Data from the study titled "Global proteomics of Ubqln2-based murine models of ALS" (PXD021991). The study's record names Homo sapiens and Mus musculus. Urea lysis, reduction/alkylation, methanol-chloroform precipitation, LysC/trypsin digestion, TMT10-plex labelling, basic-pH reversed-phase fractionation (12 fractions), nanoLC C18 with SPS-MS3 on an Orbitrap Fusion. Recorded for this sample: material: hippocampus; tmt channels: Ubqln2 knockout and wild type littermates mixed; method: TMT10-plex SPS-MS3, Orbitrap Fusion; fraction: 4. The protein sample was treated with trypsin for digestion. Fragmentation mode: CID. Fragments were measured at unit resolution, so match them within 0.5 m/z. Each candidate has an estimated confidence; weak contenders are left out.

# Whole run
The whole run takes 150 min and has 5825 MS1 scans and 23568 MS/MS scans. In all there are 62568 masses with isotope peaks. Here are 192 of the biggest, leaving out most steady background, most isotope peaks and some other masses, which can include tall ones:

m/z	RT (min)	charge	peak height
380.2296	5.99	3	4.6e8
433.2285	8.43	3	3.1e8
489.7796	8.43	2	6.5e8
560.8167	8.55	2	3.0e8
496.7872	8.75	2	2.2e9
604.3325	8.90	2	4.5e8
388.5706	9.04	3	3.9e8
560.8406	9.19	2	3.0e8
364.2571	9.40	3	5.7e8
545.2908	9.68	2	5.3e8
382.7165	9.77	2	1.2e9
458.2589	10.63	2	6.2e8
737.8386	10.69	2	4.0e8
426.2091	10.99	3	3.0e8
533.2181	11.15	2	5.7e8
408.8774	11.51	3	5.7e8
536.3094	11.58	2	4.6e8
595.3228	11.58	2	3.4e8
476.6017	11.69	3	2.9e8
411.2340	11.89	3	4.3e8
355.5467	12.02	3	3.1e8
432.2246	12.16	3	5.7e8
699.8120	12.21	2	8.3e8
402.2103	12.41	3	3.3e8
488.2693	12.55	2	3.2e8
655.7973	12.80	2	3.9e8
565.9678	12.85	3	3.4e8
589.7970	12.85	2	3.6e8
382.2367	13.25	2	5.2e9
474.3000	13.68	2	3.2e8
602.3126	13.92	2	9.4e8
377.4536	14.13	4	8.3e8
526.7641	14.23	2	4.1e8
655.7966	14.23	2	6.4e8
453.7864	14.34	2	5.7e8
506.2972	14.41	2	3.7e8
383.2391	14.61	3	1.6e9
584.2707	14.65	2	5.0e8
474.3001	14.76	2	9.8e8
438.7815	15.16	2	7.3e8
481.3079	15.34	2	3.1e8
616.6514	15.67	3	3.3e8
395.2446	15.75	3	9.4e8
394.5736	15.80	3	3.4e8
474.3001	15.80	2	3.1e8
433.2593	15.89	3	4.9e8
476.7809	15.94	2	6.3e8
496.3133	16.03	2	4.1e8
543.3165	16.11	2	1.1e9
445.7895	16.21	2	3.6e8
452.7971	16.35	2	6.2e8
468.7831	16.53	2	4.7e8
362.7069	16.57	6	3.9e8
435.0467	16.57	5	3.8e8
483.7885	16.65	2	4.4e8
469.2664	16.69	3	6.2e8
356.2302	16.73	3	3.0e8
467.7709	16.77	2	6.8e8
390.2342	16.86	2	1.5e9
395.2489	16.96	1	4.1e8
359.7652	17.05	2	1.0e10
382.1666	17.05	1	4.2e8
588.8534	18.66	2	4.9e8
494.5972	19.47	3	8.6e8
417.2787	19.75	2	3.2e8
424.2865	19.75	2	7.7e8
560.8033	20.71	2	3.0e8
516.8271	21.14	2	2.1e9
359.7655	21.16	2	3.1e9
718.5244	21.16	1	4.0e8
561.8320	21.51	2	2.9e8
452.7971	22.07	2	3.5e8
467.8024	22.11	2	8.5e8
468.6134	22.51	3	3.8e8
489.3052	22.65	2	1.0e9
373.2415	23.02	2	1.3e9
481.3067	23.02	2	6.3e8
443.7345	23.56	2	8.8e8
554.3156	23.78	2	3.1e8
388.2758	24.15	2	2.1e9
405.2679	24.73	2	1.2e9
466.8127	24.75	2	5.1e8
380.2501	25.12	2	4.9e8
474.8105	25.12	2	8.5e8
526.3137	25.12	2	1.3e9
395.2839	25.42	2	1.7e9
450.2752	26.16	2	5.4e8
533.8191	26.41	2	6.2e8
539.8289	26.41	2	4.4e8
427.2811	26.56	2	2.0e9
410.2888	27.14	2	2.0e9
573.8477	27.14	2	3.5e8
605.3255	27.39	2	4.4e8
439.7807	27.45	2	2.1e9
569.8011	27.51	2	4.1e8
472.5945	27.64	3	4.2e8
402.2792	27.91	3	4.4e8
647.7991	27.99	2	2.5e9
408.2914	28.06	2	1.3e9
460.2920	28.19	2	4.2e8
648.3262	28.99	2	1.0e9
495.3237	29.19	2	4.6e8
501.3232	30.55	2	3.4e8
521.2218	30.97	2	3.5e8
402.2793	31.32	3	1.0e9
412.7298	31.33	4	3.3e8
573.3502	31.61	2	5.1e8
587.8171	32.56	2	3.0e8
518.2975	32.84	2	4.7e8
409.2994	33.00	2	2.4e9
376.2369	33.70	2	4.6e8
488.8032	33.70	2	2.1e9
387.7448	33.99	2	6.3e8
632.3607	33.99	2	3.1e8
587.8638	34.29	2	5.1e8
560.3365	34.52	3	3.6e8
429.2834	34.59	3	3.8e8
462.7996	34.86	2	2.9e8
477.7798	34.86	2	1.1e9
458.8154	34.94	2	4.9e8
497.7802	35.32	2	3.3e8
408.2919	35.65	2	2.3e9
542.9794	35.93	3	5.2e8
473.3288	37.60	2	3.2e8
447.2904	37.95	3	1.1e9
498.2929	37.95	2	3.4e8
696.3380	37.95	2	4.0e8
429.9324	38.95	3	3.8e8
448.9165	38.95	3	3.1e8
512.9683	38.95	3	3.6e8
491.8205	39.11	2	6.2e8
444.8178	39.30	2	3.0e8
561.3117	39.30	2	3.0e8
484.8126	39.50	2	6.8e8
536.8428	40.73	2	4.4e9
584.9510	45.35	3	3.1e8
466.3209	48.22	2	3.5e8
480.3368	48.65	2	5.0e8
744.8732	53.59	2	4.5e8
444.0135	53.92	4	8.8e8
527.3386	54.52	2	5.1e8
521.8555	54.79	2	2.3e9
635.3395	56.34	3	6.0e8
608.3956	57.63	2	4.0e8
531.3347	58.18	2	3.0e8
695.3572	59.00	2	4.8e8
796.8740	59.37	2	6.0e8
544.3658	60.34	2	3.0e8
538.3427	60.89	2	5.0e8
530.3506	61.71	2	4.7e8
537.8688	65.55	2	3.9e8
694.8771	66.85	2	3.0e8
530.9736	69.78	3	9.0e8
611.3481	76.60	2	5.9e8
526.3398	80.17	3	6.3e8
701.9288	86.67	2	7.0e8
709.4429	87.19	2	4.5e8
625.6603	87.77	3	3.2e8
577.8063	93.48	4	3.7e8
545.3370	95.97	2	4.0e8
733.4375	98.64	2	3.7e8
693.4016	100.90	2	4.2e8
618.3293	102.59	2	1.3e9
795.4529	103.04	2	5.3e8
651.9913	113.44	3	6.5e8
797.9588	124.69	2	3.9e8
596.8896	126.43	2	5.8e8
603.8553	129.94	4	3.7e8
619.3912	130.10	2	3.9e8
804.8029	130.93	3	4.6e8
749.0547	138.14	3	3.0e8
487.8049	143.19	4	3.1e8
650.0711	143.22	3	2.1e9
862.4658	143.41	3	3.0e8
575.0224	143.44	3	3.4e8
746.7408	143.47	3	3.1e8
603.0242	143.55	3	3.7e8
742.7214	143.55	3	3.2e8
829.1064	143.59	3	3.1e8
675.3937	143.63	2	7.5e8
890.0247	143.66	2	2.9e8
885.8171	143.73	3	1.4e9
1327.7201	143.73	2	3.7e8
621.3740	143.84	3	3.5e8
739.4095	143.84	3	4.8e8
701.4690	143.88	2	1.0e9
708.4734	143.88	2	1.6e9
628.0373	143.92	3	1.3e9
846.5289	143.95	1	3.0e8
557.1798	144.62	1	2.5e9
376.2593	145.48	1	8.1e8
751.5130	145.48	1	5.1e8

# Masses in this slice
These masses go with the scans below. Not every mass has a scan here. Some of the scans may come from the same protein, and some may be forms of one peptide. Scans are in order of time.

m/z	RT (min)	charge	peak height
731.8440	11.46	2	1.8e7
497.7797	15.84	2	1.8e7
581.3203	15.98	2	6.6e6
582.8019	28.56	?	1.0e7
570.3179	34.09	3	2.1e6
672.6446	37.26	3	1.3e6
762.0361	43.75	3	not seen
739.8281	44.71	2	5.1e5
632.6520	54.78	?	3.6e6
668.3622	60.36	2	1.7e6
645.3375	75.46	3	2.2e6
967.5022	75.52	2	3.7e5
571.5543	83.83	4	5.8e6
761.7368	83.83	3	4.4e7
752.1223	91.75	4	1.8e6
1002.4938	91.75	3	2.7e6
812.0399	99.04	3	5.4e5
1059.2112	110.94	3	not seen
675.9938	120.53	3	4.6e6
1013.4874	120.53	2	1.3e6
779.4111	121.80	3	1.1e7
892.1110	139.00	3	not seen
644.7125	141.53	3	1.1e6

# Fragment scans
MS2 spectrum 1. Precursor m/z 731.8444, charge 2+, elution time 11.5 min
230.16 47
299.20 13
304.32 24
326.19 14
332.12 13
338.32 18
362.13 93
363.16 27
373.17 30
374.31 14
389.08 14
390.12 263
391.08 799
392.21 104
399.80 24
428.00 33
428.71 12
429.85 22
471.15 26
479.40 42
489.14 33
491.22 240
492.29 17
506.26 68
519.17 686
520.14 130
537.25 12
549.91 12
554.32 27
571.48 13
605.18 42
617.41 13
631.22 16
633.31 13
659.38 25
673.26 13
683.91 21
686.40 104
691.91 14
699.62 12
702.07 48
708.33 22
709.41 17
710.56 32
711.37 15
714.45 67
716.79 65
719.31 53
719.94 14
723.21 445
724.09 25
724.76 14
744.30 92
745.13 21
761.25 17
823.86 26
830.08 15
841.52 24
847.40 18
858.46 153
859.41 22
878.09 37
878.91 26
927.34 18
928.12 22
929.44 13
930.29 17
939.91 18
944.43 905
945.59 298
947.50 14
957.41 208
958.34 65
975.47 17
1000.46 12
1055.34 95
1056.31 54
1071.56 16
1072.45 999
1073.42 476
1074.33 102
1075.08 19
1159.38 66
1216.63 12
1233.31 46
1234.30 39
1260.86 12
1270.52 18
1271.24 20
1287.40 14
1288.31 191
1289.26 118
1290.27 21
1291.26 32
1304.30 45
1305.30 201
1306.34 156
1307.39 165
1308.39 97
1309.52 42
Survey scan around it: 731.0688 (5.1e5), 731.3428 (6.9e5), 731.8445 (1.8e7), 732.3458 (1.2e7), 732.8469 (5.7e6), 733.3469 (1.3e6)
Assignments:
362.13: a1
373.17: y3-H2O
390.12: b1
391.08: y3
392.21: y3 13C
489.14: y4-NH3
491.22: a2
506.26: y4
519.17: b2
520.14: b2 13C
605.18: y5
719.31: y6
723.21: precursor-H2O++
744.30: b4
745.13: b4 13C
858.46: b5
859.41: b5 13C
944.43: y8
945.59: y8 13C
957.41: b6
958.34: b6 13C
1055.34: b7-NH3 or y9-H2O
1072.45: b7
1073.42: y9
1074.33: y9 13C
1159.38: b8
Rank 1: (+229.16)-C(+57.02)EPQNVDSER [near certain]

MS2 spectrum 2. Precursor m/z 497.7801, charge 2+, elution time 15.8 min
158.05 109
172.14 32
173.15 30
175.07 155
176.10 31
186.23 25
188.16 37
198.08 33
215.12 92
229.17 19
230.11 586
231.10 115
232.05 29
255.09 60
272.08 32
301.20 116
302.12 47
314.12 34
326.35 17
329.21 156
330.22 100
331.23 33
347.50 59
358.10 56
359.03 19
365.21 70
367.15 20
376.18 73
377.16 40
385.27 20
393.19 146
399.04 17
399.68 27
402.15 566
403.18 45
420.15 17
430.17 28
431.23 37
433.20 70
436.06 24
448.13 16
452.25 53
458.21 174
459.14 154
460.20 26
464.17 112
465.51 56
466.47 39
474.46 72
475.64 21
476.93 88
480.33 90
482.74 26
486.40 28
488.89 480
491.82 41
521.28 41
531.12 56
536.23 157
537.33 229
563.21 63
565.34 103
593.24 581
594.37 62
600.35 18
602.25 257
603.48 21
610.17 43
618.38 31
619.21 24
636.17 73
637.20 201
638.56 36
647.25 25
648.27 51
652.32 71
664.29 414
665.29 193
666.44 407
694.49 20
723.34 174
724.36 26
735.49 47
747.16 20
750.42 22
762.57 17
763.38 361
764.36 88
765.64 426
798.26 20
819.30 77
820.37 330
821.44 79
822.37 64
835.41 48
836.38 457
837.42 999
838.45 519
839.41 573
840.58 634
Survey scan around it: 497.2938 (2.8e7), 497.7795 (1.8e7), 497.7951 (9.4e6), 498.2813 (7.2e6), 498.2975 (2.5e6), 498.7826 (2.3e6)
Assignments:
158.05: y1-NH3
175.07: y1
215.12: y2-NH3
232.05: y2
314.12: y3-NH3
365.21: a1
393.19: b1
402.15: y4
403.18: y4 13C
464.17: b2
488.89: precursor-H2O++
565.34: a3
593.24: b3
594.37: b3 13C
602.25: y6
664.29: b4
665.29: b4 13C
763.38: b5
764.36: b5 13C
820.37: b6
821.44: b6 13C
Rank 1: (+229.16)-YAEAVGR [near certain]

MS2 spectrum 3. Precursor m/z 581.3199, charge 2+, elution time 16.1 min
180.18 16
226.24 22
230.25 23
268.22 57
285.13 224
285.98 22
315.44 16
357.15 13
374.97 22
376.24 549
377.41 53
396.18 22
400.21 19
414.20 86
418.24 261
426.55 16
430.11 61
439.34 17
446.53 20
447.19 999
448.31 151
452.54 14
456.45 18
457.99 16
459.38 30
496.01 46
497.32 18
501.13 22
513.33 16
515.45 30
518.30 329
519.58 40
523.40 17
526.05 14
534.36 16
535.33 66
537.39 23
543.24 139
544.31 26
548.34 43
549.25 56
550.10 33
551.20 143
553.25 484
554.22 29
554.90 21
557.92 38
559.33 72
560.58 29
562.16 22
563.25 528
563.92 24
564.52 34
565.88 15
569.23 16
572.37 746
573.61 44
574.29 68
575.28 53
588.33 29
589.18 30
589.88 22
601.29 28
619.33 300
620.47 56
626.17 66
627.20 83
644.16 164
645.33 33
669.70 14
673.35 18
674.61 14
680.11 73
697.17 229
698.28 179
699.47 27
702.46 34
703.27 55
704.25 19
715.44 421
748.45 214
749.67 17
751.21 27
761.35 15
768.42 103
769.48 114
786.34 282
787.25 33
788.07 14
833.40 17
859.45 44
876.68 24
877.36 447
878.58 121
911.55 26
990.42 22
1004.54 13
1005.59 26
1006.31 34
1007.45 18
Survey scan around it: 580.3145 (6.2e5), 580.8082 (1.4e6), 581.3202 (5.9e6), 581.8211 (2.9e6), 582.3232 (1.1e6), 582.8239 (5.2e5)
Assignments:
268.22: b3-NH3
285.13: b3
376.24: y1
377.41: y1 13C
396.18: b4-H2O
414.20: b4
447.19: y2
448.31: y2 13C
518.30: y3
543.24: b5
544.31: b5 13C
572.37: precursor-H2O++
601.29: y4-H2O
619.33: y4
620.47: y4 13C
626.17: b6-H2O
627.20: b6-NH3
644.16: b6
645.33: b6 13C
715.44: b7
748.45: y5
768.42: b8-H2O
786.34: b8
787.25: b8 13C
859.45: y6-H2O
877.36: y6
Rank 1: NGIEETAAK(+229.16) [near certain]

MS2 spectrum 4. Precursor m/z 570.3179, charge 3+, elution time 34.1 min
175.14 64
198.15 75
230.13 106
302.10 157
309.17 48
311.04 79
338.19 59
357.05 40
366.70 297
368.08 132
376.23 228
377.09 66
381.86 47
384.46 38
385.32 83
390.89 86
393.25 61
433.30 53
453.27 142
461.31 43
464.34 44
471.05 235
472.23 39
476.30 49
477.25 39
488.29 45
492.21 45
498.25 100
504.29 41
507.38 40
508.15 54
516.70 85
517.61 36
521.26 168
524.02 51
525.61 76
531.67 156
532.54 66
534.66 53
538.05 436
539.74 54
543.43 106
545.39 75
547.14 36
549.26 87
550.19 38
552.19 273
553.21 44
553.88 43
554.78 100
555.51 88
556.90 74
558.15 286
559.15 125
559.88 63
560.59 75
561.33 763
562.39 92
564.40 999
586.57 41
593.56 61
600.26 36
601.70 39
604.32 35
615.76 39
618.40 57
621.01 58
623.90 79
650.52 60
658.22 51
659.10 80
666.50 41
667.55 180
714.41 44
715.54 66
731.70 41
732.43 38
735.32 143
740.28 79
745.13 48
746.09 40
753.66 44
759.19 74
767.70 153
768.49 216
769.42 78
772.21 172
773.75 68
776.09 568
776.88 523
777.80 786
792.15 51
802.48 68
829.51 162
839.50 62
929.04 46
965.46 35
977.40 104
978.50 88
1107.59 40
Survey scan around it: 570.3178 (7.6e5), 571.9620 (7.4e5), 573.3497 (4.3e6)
Assignments:
175.14: y1
366.70: y4++
393.25: b1
507.38: b2
564.40: precursor-H2O+++
732.43: y4
735.32: b4
977.40: b6
Rank 1: (+229.16)-YNNNLEEAK(+229.16)R [near certain]

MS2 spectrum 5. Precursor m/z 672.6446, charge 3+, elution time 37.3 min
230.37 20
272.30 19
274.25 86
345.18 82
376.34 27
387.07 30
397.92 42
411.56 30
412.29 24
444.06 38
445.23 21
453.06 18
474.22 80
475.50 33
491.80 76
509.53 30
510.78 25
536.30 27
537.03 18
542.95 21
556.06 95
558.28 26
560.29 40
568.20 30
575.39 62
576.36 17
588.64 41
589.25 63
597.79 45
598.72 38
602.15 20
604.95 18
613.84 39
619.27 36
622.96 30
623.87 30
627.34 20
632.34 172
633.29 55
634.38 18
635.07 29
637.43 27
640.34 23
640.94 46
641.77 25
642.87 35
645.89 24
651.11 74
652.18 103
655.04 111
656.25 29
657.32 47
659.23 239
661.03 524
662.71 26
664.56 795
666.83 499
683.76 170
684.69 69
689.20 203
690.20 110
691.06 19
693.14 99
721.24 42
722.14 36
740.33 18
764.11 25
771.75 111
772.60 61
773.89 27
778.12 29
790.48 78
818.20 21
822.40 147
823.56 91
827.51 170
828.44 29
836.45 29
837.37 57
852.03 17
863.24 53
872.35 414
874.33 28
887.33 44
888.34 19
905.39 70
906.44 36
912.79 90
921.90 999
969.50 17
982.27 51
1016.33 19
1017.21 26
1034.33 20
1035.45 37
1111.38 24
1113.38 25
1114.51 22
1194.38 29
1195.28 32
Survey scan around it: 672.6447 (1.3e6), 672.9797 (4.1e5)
Assignments:
274.25: y2
345.18: y3 or b1
474.22: y4
558.28: y5-NH3
560.29: b3
575.39: y5
576.36: y5 13C
597.79: y11++
632.34: y6
633.29: y6 13C
659.23: b4
664.56: b9++
666.83: precursor-H2O+++
683.76: b10-H2O++
689.20: y7
690.20: y7 13C
693.14: b10++
771.75: b12++
790.48: y8
822.40: b5
823.56: b5 13C
827.51: b13-H2O++ or y15-H2O++
872.35: b14++
905.39: y9
906.44: y9 13C
921.90: b15++
1111.38: b7
Rank 1: (+229.16)-DSQVYC(+57.02)EDTGGTEAVR [near certain]

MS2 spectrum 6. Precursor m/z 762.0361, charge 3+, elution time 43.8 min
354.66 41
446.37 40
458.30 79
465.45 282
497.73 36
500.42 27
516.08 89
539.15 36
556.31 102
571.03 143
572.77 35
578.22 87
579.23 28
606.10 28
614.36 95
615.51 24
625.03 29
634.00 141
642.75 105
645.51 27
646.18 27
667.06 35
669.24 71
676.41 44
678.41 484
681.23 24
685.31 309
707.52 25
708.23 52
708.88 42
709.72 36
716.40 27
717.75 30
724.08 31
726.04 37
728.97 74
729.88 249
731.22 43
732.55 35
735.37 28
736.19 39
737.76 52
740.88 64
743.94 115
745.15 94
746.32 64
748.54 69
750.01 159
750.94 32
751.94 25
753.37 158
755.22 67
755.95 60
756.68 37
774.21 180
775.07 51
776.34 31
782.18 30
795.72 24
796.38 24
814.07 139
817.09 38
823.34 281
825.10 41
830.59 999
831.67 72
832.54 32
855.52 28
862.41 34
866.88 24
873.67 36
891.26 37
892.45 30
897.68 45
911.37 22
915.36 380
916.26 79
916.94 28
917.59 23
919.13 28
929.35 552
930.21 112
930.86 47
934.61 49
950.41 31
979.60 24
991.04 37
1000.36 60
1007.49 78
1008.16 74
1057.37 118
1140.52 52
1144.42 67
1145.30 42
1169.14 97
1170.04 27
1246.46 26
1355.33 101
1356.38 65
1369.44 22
Assignments:
465.45: y9++
572.77: y12++
614.36: b11++ or b4
634.00: b12-H2O++
642.75: b12++
646.18: y6
678.41: b13++
685.31: b5 or y15++
915.36: b7
916.26: b7 13C
929.35: y9
930.21: y9 13C
1000.36: y10
1057.37: y11
1140.52: b10
1144.42: y12
1145.30: y12 13C
1369.44: y15
Rank 1: (+229.16)-TGPEAETPGASGAPGEAEAAER [near certain]

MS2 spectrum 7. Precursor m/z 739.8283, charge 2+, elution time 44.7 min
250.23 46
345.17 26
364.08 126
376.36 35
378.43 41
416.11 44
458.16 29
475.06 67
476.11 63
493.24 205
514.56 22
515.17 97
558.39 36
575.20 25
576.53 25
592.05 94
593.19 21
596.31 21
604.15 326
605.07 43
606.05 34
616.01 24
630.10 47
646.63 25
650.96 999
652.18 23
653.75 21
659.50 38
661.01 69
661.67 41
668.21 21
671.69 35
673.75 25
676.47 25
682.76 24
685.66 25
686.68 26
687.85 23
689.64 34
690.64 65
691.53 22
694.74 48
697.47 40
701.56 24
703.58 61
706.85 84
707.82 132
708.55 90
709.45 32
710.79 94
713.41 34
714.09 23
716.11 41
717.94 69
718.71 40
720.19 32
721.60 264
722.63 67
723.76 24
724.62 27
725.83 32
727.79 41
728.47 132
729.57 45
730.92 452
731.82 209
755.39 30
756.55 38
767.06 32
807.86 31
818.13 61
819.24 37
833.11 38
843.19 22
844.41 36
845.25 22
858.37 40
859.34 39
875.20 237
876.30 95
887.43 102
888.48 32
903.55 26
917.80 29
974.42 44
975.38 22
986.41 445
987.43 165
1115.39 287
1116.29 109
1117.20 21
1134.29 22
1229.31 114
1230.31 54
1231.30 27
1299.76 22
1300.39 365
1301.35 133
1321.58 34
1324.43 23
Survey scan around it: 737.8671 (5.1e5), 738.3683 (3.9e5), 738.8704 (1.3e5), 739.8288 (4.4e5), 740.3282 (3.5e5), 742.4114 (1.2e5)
Assignments:
345.17: b1
364.08: y3
475.06: y4-H2O
493.24: y4
592.05: y5
593.19: y5 13C
604.15: b3
605.07: b3 13C
730.92: precursor-H2O++
818.13: y7
819.24: y7 13C
875.20: y8
876.30: y8 13C
887.43: b6
888.48: b6 13C
974.42: y9
975.38: y9 13C
986.41: b7
987.43: b7 13C
1115.39: b8
1116.29: b8 13C
1134.29: y10
1229.31: b9
1230.31: b9 13C
1300.39: b10
1301.35: b10 13C
Rank 1: (+229.16)-DC(+57.02)VGPEVENAC(+57.02) [near certain]

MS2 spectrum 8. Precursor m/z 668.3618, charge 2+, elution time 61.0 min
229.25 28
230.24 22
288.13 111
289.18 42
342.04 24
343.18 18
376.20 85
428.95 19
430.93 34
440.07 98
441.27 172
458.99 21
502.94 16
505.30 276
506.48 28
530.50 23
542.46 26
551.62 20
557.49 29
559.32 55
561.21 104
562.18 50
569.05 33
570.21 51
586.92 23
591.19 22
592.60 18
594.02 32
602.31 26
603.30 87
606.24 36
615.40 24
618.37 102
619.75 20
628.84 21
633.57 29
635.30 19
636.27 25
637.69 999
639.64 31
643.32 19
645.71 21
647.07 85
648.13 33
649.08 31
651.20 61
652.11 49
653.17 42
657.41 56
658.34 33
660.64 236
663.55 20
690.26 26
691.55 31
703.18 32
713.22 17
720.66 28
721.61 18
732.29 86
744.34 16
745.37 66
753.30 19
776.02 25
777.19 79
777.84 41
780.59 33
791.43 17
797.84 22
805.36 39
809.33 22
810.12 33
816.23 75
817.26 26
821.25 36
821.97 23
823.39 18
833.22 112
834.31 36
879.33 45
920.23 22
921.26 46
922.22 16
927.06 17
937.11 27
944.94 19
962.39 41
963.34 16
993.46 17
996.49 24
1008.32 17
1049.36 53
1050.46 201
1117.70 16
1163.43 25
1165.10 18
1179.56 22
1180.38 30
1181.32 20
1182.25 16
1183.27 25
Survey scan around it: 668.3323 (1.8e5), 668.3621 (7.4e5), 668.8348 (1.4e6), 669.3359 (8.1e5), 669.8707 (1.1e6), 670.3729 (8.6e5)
Assignments: no ion series assigned
Rank 1: no confident match

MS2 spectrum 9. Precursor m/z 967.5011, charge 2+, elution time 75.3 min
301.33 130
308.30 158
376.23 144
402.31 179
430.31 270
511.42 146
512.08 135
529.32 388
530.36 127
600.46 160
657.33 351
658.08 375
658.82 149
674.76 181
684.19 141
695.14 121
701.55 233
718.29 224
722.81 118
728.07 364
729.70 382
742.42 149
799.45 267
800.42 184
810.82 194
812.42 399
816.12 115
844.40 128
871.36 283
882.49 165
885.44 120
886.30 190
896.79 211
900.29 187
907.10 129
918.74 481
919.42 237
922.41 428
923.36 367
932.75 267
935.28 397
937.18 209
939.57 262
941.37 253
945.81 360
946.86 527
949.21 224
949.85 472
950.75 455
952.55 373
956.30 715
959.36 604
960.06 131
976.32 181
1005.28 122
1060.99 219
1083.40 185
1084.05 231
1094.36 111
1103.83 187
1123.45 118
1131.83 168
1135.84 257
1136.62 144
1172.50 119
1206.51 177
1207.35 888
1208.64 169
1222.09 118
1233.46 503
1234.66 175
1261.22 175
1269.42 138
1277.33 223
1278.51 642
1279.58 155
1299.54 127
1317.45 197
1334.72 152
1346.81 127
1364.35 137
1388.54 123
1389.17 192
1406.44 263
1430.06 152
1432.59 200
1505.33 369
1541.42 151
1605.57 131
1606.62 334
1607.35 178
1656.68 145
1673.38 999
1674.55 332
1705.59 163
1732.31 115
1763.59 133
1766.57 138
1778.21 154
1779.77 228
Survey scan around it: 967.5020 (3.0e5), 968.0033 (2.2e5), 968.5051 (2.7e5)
Assignments:
402.31: a2
430.31: b2
511.42: b3-H2O
529.32: b3
530.36: b3 13C
657.33: b4
799.45: b6
918.74: y8
941.37: b7-H2O
959.36: b7
1206.51: y11
1277.33: y12
1299.54: b11-NH3
1388.54: y13-NH3
1605.57: y15
Rank 1: (+229.16)-VTVQAAC(+57.02)GNSVLQDSR [near certain]

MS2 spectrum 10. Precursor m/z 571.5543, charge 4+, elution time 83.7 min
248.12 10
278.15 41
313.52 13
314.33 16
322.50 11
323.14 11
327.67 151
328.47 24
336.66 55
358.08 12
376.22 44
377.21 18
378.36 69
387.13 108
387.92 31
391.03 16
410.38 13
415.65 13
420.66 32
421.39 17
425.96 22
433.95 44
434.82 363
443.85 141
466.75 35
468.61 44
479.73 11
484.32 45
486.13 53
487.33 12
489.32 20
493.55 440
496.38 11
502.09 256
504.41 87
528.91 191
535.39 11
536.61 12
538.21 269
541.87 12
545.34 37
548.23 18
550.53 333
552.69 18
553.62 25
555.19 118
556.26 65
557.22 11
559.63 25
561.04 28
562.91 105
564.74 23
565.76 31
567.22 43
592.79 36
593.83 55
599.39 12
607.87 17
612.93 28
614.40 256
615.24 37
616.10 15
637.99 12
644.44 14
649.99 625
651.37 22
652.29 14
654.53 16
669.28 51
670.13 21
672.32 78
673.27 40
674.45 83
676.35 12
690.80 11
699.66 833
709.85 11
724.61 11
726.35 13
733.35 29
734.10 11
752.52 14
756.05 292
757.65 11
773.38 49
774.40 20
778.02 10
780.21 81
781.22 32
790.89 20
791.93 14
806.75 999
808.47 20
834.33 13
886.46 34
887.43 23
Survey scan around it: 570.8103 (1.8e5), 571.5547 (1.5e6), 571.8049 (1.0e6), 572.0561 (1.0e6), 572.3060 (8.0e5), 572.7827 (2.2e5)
Assignments:
387.13: b6++
443.85: b7++
486.13: b3
487.33: b3 13C
504.41: y12+++
528.91: b9++
538.21: y13+++
550.53: y8++
555.19: b4-H2O
614.40: y9++
649.99: y10++
672.32: b5
673.27: b5 13C
674.45: b11++
699.66: y11++
756.05: y12++
773.38: b6
774.40: b6 13C
780.21: y6
781.22: y6 13C
806.75: y13++
886.46: b7
887.43: b7 13C
Rank 1: (+229.16)-AGQSVTIVAQYRPEEYSR [near certain]

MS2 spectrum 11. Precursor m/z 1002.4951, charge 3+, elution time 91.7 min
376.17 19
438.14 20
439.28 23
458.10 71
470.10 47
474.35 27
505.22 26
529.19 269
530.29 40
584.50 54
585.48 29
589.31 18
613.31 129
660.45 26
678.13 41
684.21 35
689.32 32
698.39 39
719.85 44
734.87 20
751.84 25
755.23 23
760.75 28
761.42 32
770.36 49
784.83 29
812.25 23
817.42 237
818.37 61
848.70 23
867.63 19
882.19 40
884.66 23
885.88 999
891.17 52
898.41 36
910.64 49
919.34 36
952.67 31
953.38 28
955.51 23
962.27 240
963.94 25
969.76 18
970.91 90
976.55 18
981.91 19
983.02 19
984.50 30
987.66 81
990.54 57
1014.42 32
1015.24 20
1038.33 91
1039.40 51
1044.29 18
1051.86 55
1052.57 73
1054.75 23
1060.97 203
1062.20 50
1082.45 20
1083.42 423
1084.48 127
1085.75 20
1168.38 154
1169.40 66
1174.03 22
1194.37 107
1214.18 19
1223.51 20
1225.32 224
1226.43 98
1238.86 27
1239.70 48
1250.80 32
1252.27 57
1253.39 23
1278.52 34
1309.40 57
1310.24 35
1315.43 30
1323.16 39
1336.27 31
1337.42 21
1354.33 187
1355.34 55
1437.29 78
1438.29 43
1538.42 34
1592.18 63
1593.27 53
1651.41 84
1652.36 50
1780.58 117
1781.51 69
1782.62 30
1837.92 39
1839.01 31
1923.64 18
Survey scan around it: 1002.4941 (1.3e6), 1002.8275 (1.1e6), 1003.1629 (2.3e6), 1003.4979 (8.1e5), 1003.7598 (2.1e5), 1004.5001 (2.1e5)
Assignments:
458.10: b2
529.19: b3
530.29: b3 13C
613.31: y13++
784.83: y16++
817.42: b15-H2O++
848.70: y18++
898.41: b7
919.34: b17++
962.27: y20++
1014.42: y10
1015.24: y10 13C
1060.97: b20++
1083.42: b9
1084.48: b9 13C
1168.38: y12
1169.40: y12 13C
1225.32: y13
1226.43: y13 13C
1238.86: y26++
1309.40: b11
1310.24: b11 13C
1323.16: b26++
1354.33: y14
1355.34: y14 13C
1538.42: b14
1651.41: b15
1652.36: b15 13C
1780.58: b16
1781.51: b16 13C
Rank 1: (+229.16)-EVAPGSQGQPEGATIEGPGEPGAADLEGR [near certain]

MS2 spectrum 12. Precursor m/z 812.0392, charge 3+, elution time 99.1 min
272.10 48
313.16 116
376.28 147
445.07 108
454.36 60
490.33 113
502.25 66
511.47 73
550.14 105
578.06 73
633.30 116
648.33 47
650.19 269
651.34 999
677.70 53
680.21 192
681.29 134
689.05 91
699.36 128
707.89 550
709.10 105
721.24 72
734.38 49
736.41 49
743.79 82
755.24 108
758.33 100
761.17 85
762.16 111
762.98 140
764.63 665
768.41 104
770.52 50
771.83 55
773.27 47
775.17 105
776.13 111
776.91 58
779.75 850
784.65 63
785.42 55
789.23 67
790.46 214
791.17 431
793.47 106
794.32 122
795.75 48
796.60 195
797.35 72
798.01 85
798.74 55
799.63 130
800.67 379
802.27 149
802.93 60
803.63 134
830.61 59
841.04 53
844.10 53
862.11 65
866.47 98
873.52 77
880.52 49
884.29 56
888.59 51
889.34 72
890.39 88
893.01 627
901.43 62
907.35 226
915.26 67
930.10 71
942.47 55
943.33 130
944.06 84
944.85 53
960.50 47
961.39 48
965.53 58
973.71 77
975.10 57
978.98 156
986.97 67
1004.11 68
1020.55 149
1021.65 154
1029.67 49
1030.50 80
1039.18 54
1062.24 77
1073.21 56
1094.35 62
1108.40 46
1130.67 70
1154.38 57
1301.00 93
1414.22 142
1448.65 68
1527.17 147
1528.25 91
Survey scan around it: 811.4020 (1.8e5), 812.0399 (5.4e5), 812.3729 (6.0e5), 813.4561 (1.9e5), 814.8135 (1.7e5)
Assignments:
376.28: y1
454.36: y5++
490.33: y2
633.30: y3-NH3
650.19: y3
651.34: b8++
689.05: y9-H2O++
707.89: b9++
755.24: b10-H2O++
764.63: b10++
889.34: y5-H2O
890.39: y5-NH3
893.01: b12++
907.35: y5
1020.55: y6
1154.38: b7
Rank 1: (+229.16)-C(+57.02)NC(+57.02)DC(+57.02)TNFLLQEC(+57.02)NK(+229.16) [near certain]

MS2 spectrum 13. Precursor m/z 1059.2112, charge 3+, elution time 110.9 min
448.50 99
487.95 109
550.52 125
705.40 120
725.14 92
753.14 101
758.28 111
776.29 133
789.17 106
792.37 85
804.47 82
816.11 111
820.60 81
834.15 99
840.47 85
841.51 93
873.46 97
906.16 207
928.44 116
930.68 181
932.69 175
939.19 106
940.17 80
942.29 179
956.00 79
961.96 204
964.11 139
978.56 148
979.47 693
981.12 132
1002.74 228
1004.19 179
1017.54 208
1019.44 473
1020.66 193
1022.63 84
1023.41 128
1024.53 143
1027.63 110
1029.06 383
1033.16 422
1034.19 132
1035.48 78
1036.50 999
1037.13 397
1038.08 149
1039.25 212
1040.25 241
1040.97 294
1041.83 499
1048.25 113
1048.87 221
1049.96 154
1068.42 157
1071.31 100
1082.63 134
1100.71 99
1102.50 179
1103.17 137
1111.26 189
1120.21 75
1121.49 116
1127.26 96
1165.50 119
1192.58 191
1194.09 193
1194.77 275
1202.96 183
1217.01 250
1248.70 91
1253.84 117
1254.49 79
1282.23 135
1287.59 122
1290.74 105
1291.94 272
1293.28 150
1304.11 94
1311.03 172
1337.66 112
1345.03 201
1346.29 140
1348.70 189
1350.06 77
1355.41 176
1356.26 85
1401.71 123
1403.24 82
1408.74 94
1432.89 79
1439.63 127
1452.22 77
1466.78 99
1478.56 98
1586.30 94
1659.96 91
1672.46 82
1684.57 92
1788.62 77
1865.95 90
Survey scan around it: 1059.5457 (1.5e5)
Assignments: no ion series assigned
Rank 1: unidentified

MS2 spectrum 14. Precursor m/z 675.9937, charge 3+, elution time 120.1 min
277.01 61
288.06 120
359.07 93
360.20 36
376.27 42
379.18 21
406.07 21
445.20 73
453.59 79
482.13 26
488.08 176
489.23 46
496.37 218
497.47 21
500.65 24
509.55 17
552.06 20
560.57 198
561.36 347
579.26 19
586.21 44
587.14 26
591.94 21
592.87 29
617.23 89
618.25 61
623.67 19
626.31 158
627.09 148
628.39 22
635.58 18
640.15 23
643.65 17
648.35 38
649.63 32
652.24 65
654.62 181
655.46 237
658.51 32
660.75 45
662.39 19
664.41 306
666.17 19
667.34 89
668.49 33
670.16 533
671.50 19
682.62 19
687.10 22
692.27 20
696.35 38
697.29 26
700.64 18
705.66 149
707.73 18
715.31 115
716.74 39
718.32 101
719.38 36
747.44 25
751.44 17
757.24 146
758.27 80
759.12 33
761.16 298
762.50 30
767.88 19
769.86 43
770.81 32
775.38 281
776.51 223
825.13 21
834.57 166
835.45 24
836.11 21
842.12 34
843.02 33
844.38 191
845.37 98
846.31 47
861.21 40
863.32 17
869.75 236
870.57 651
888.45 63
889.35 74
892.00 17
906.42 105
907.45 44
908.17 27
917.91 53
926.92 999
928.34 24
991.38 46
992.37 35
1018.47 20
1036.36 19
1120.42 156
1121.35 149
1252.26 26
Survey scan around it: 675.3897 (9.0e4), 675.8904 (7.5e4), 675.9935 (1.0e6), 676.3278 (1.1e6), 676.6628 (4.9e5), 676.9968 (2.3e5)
Assignments:
288.06: y2
359.07: b1 or y3
488.08: y4
489.23: y4 13C
496.37: b6++
560.57: b7++
586.21: b3
591.94: y10++
617.23: y5
626.31: b8++
654.62: b9++
670.16: precursor-H2O+++
705.66: b10++
715.31: b4
718.32: y6
719.38: y6 13C
769.86: b11++
775.38: y7
834.57: y14++ or b12++
844.38: b5
845.37: b5 13C
869.75: b13++
906.42: y8
907.45: y8 13C
926.92: b14++
991.38: b6
992.37: b6 13C
1120.42: b7
Rank 1: (+229.16)-ENIEEFEMGTEEAIR [near certain]

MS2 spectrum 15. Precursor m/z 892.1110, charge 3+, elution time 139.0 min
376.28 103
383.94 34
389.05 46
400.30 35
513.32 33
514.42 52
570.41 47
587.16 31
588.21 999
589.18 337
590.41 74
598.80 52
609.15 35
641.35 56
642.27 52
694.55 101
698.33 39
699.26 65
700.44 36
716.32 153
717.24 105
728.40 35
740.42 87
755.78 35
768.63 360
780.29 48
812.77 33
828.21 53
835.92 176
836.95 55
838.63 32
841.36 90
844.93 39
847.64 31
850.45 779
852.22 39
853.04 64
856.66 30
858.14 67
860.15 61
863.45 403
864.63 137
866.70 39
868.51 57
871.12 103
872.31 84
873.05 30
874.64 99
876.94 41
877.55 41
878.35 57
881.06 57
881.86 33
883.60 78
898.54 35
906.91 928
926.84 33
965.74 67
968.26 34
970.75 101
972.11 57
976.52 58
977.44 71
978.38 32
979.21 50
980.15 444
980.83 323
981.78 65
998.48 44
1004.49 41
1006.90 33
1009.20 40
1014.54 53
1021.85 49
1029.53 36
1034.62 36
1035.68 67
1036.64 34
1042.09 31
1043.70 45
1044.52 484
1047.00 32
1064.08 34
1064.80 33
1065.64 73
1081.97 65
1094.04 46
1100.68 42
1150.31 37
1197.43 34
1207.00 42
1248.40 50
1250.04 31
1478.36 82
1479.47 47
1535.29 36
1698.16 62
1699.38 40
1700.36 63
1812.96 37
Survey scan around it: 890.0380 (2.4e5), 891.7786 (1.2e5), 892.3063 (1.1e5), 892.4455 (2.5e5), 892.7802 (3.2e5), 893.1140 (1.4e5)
Assignments:
376.28: y1
400.30: b2
513.32: b3
588.21: y3
589.18: y3 13C
641.35: b4
716.32: y4
768.63: b12++
863.45: y5
864.63: y5 13C
906.91: b14++
970.75: b15-H2O++
976.52: y6
980.15: b15++
1100.68: b8
1478.36: b11
1479.47: b11 13C
Rank 1: (+229.16)-GILQGC(+57.02)NQM(+15.99)C(+57.02)AGYLFQPDK(+229.16) [near certain]

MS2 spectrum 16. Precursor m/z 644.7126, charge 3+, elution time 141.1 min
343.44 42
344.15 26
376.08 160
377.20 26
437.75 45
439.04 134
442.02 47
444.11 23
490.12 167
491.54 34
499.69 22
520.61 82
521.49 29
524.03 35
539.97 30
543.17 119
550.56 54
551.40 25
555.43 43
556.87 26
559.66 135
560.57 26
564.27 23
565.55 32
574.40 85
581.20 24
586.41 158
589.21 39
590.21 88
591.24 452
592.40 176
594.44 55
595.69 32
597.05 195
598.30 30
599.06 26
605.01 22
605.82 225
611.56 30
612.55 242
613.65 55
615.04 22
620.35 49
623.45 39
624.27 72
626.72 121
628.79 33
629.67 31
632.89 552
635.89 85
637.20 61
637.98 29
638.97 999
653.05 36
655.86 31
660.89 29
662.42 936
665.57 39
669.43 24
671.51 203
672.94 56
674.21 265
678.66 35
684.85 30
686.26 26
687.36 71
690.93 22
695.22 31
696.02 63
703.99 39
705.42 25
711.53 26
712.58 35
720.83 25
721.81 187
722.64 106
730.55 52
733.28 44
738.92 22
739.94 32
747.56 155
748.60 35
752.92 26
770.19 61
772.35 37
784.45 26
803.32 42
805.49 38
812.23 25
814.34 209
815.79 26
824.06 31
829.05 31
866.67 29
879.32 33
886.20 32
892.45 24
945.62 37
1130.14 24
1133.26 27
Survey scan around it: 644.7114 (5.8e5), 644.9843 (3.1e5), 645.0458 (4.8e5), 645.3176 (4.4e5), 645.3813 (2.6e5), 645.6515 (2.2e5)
Assignments:
376.08: y1
377.20: y1 13C
490.12: y2
520.61: b7++
559.66: y8++
589.21: b3
591.24: y3
592.40: y3 13C
605.82: b9-H2O++
638.97: precursor-H2O+++
662.42: b10-H2O++
671.51: b10++
721.81: b11++
805.49: y5
814.34: b5
892.45: y6
Rank 1: (+229.16)-IVFPQPESTLTNK(+229.16) [near certain]

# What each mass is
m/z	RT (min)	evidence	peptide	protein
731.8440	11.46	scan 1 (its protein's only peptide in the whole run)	(+229.16)-C(+57.02)EPQNVDSER	Brinp1 (rests on one peptide)
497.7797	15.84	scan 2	(+229.16)-YAEAVGR	Pgk1
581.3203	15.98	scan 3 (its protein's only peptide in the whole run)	NGIEETAAK(+229.16)	Hsd17b11 (rests on one peptide)
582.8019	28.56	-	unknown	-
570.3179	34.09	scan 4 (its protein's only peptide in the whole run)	(+229.16)-YNNNLEEAK(+229.16)R	Abcb1a (rests on one peptide)
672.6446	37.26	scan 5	(+229.16)-DSQVYC(+57.02)EDTGGTEAVR	Gba2
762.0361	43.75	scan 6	(+229.16)-TGPEAETPGASGAPGEAEAAER	Clic6
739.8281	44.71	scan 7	(+229.16)-DC(+57.02)VGPEVENAC(+57.02)	Pgk1
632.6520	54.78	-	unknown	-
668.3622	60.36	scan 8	unknown	-
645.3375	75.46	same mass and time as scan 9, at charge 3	(+229.16)-VTVQAAC(+57.02)GNSVLQDSR	Sorcs2
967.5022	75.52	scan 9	(+229.16)-VTVQAAC(+57.02)GNSVLQDSR	Sorcs2
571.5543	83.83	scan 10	(+229.16)-AGQSVTIVAQYRPEEYSR	Dlg3
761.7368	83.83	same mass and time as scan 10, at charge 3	(+229.16)-AGQSVTIVAQYRPEEYSR	Dlg3
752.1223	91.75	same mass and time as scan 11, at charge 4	(+229.16)-EVAPGSQGQPEGATIEGPGEPGAADLEGR	Clic6
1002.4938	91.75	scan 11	(+229.16)-EVAPGSQGQPEGATIEGPGEPGAADLEGR	Clic6
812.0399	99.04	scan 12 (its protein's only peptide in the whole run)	(+229.16)-C(+57.02)NC(+57.02)DC(+57.02)TNFLLQEC(+57.02)NK(+229.16)	Med24 (rests on one peptide)
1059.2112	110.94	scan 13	unknown	-
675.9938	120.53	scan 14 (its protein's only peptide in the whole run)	(+229.16)-ENIEEFEMGTEEAIR	Armc6 (rests on one peptide)
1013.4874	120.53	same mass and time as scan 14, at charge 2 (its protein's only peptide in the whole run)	(+229.16)-ENIEEFEMGTEEAIR	Armc6 (rests on one peptide)
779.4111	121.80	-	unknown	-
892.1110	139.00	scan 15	(+229.16)-GILQGC(+57.02)NQM(+15.99)C(+57.02)AGYLFQPDK(+229.16)	Gad1
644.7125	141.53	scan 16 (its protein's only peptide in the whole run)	(+229.16)-IVFPQPESTLTNK(+229.16)	Phf20l1 (rests on one peptide)

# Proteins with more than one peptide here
- Scans 2 and 7: 2 peptides of Phosphoglycerate kinase 1 (Pgk1, P09411). These scans cover residues 98-108 and 324-330 of its 417 residues.
- Scans 6 and 11: 2 peptides of Chloride intracellular channel protein 6 (Clic6, Q8BHB9). These scans cover residues 9-37 and 82-103 of its 596 residues.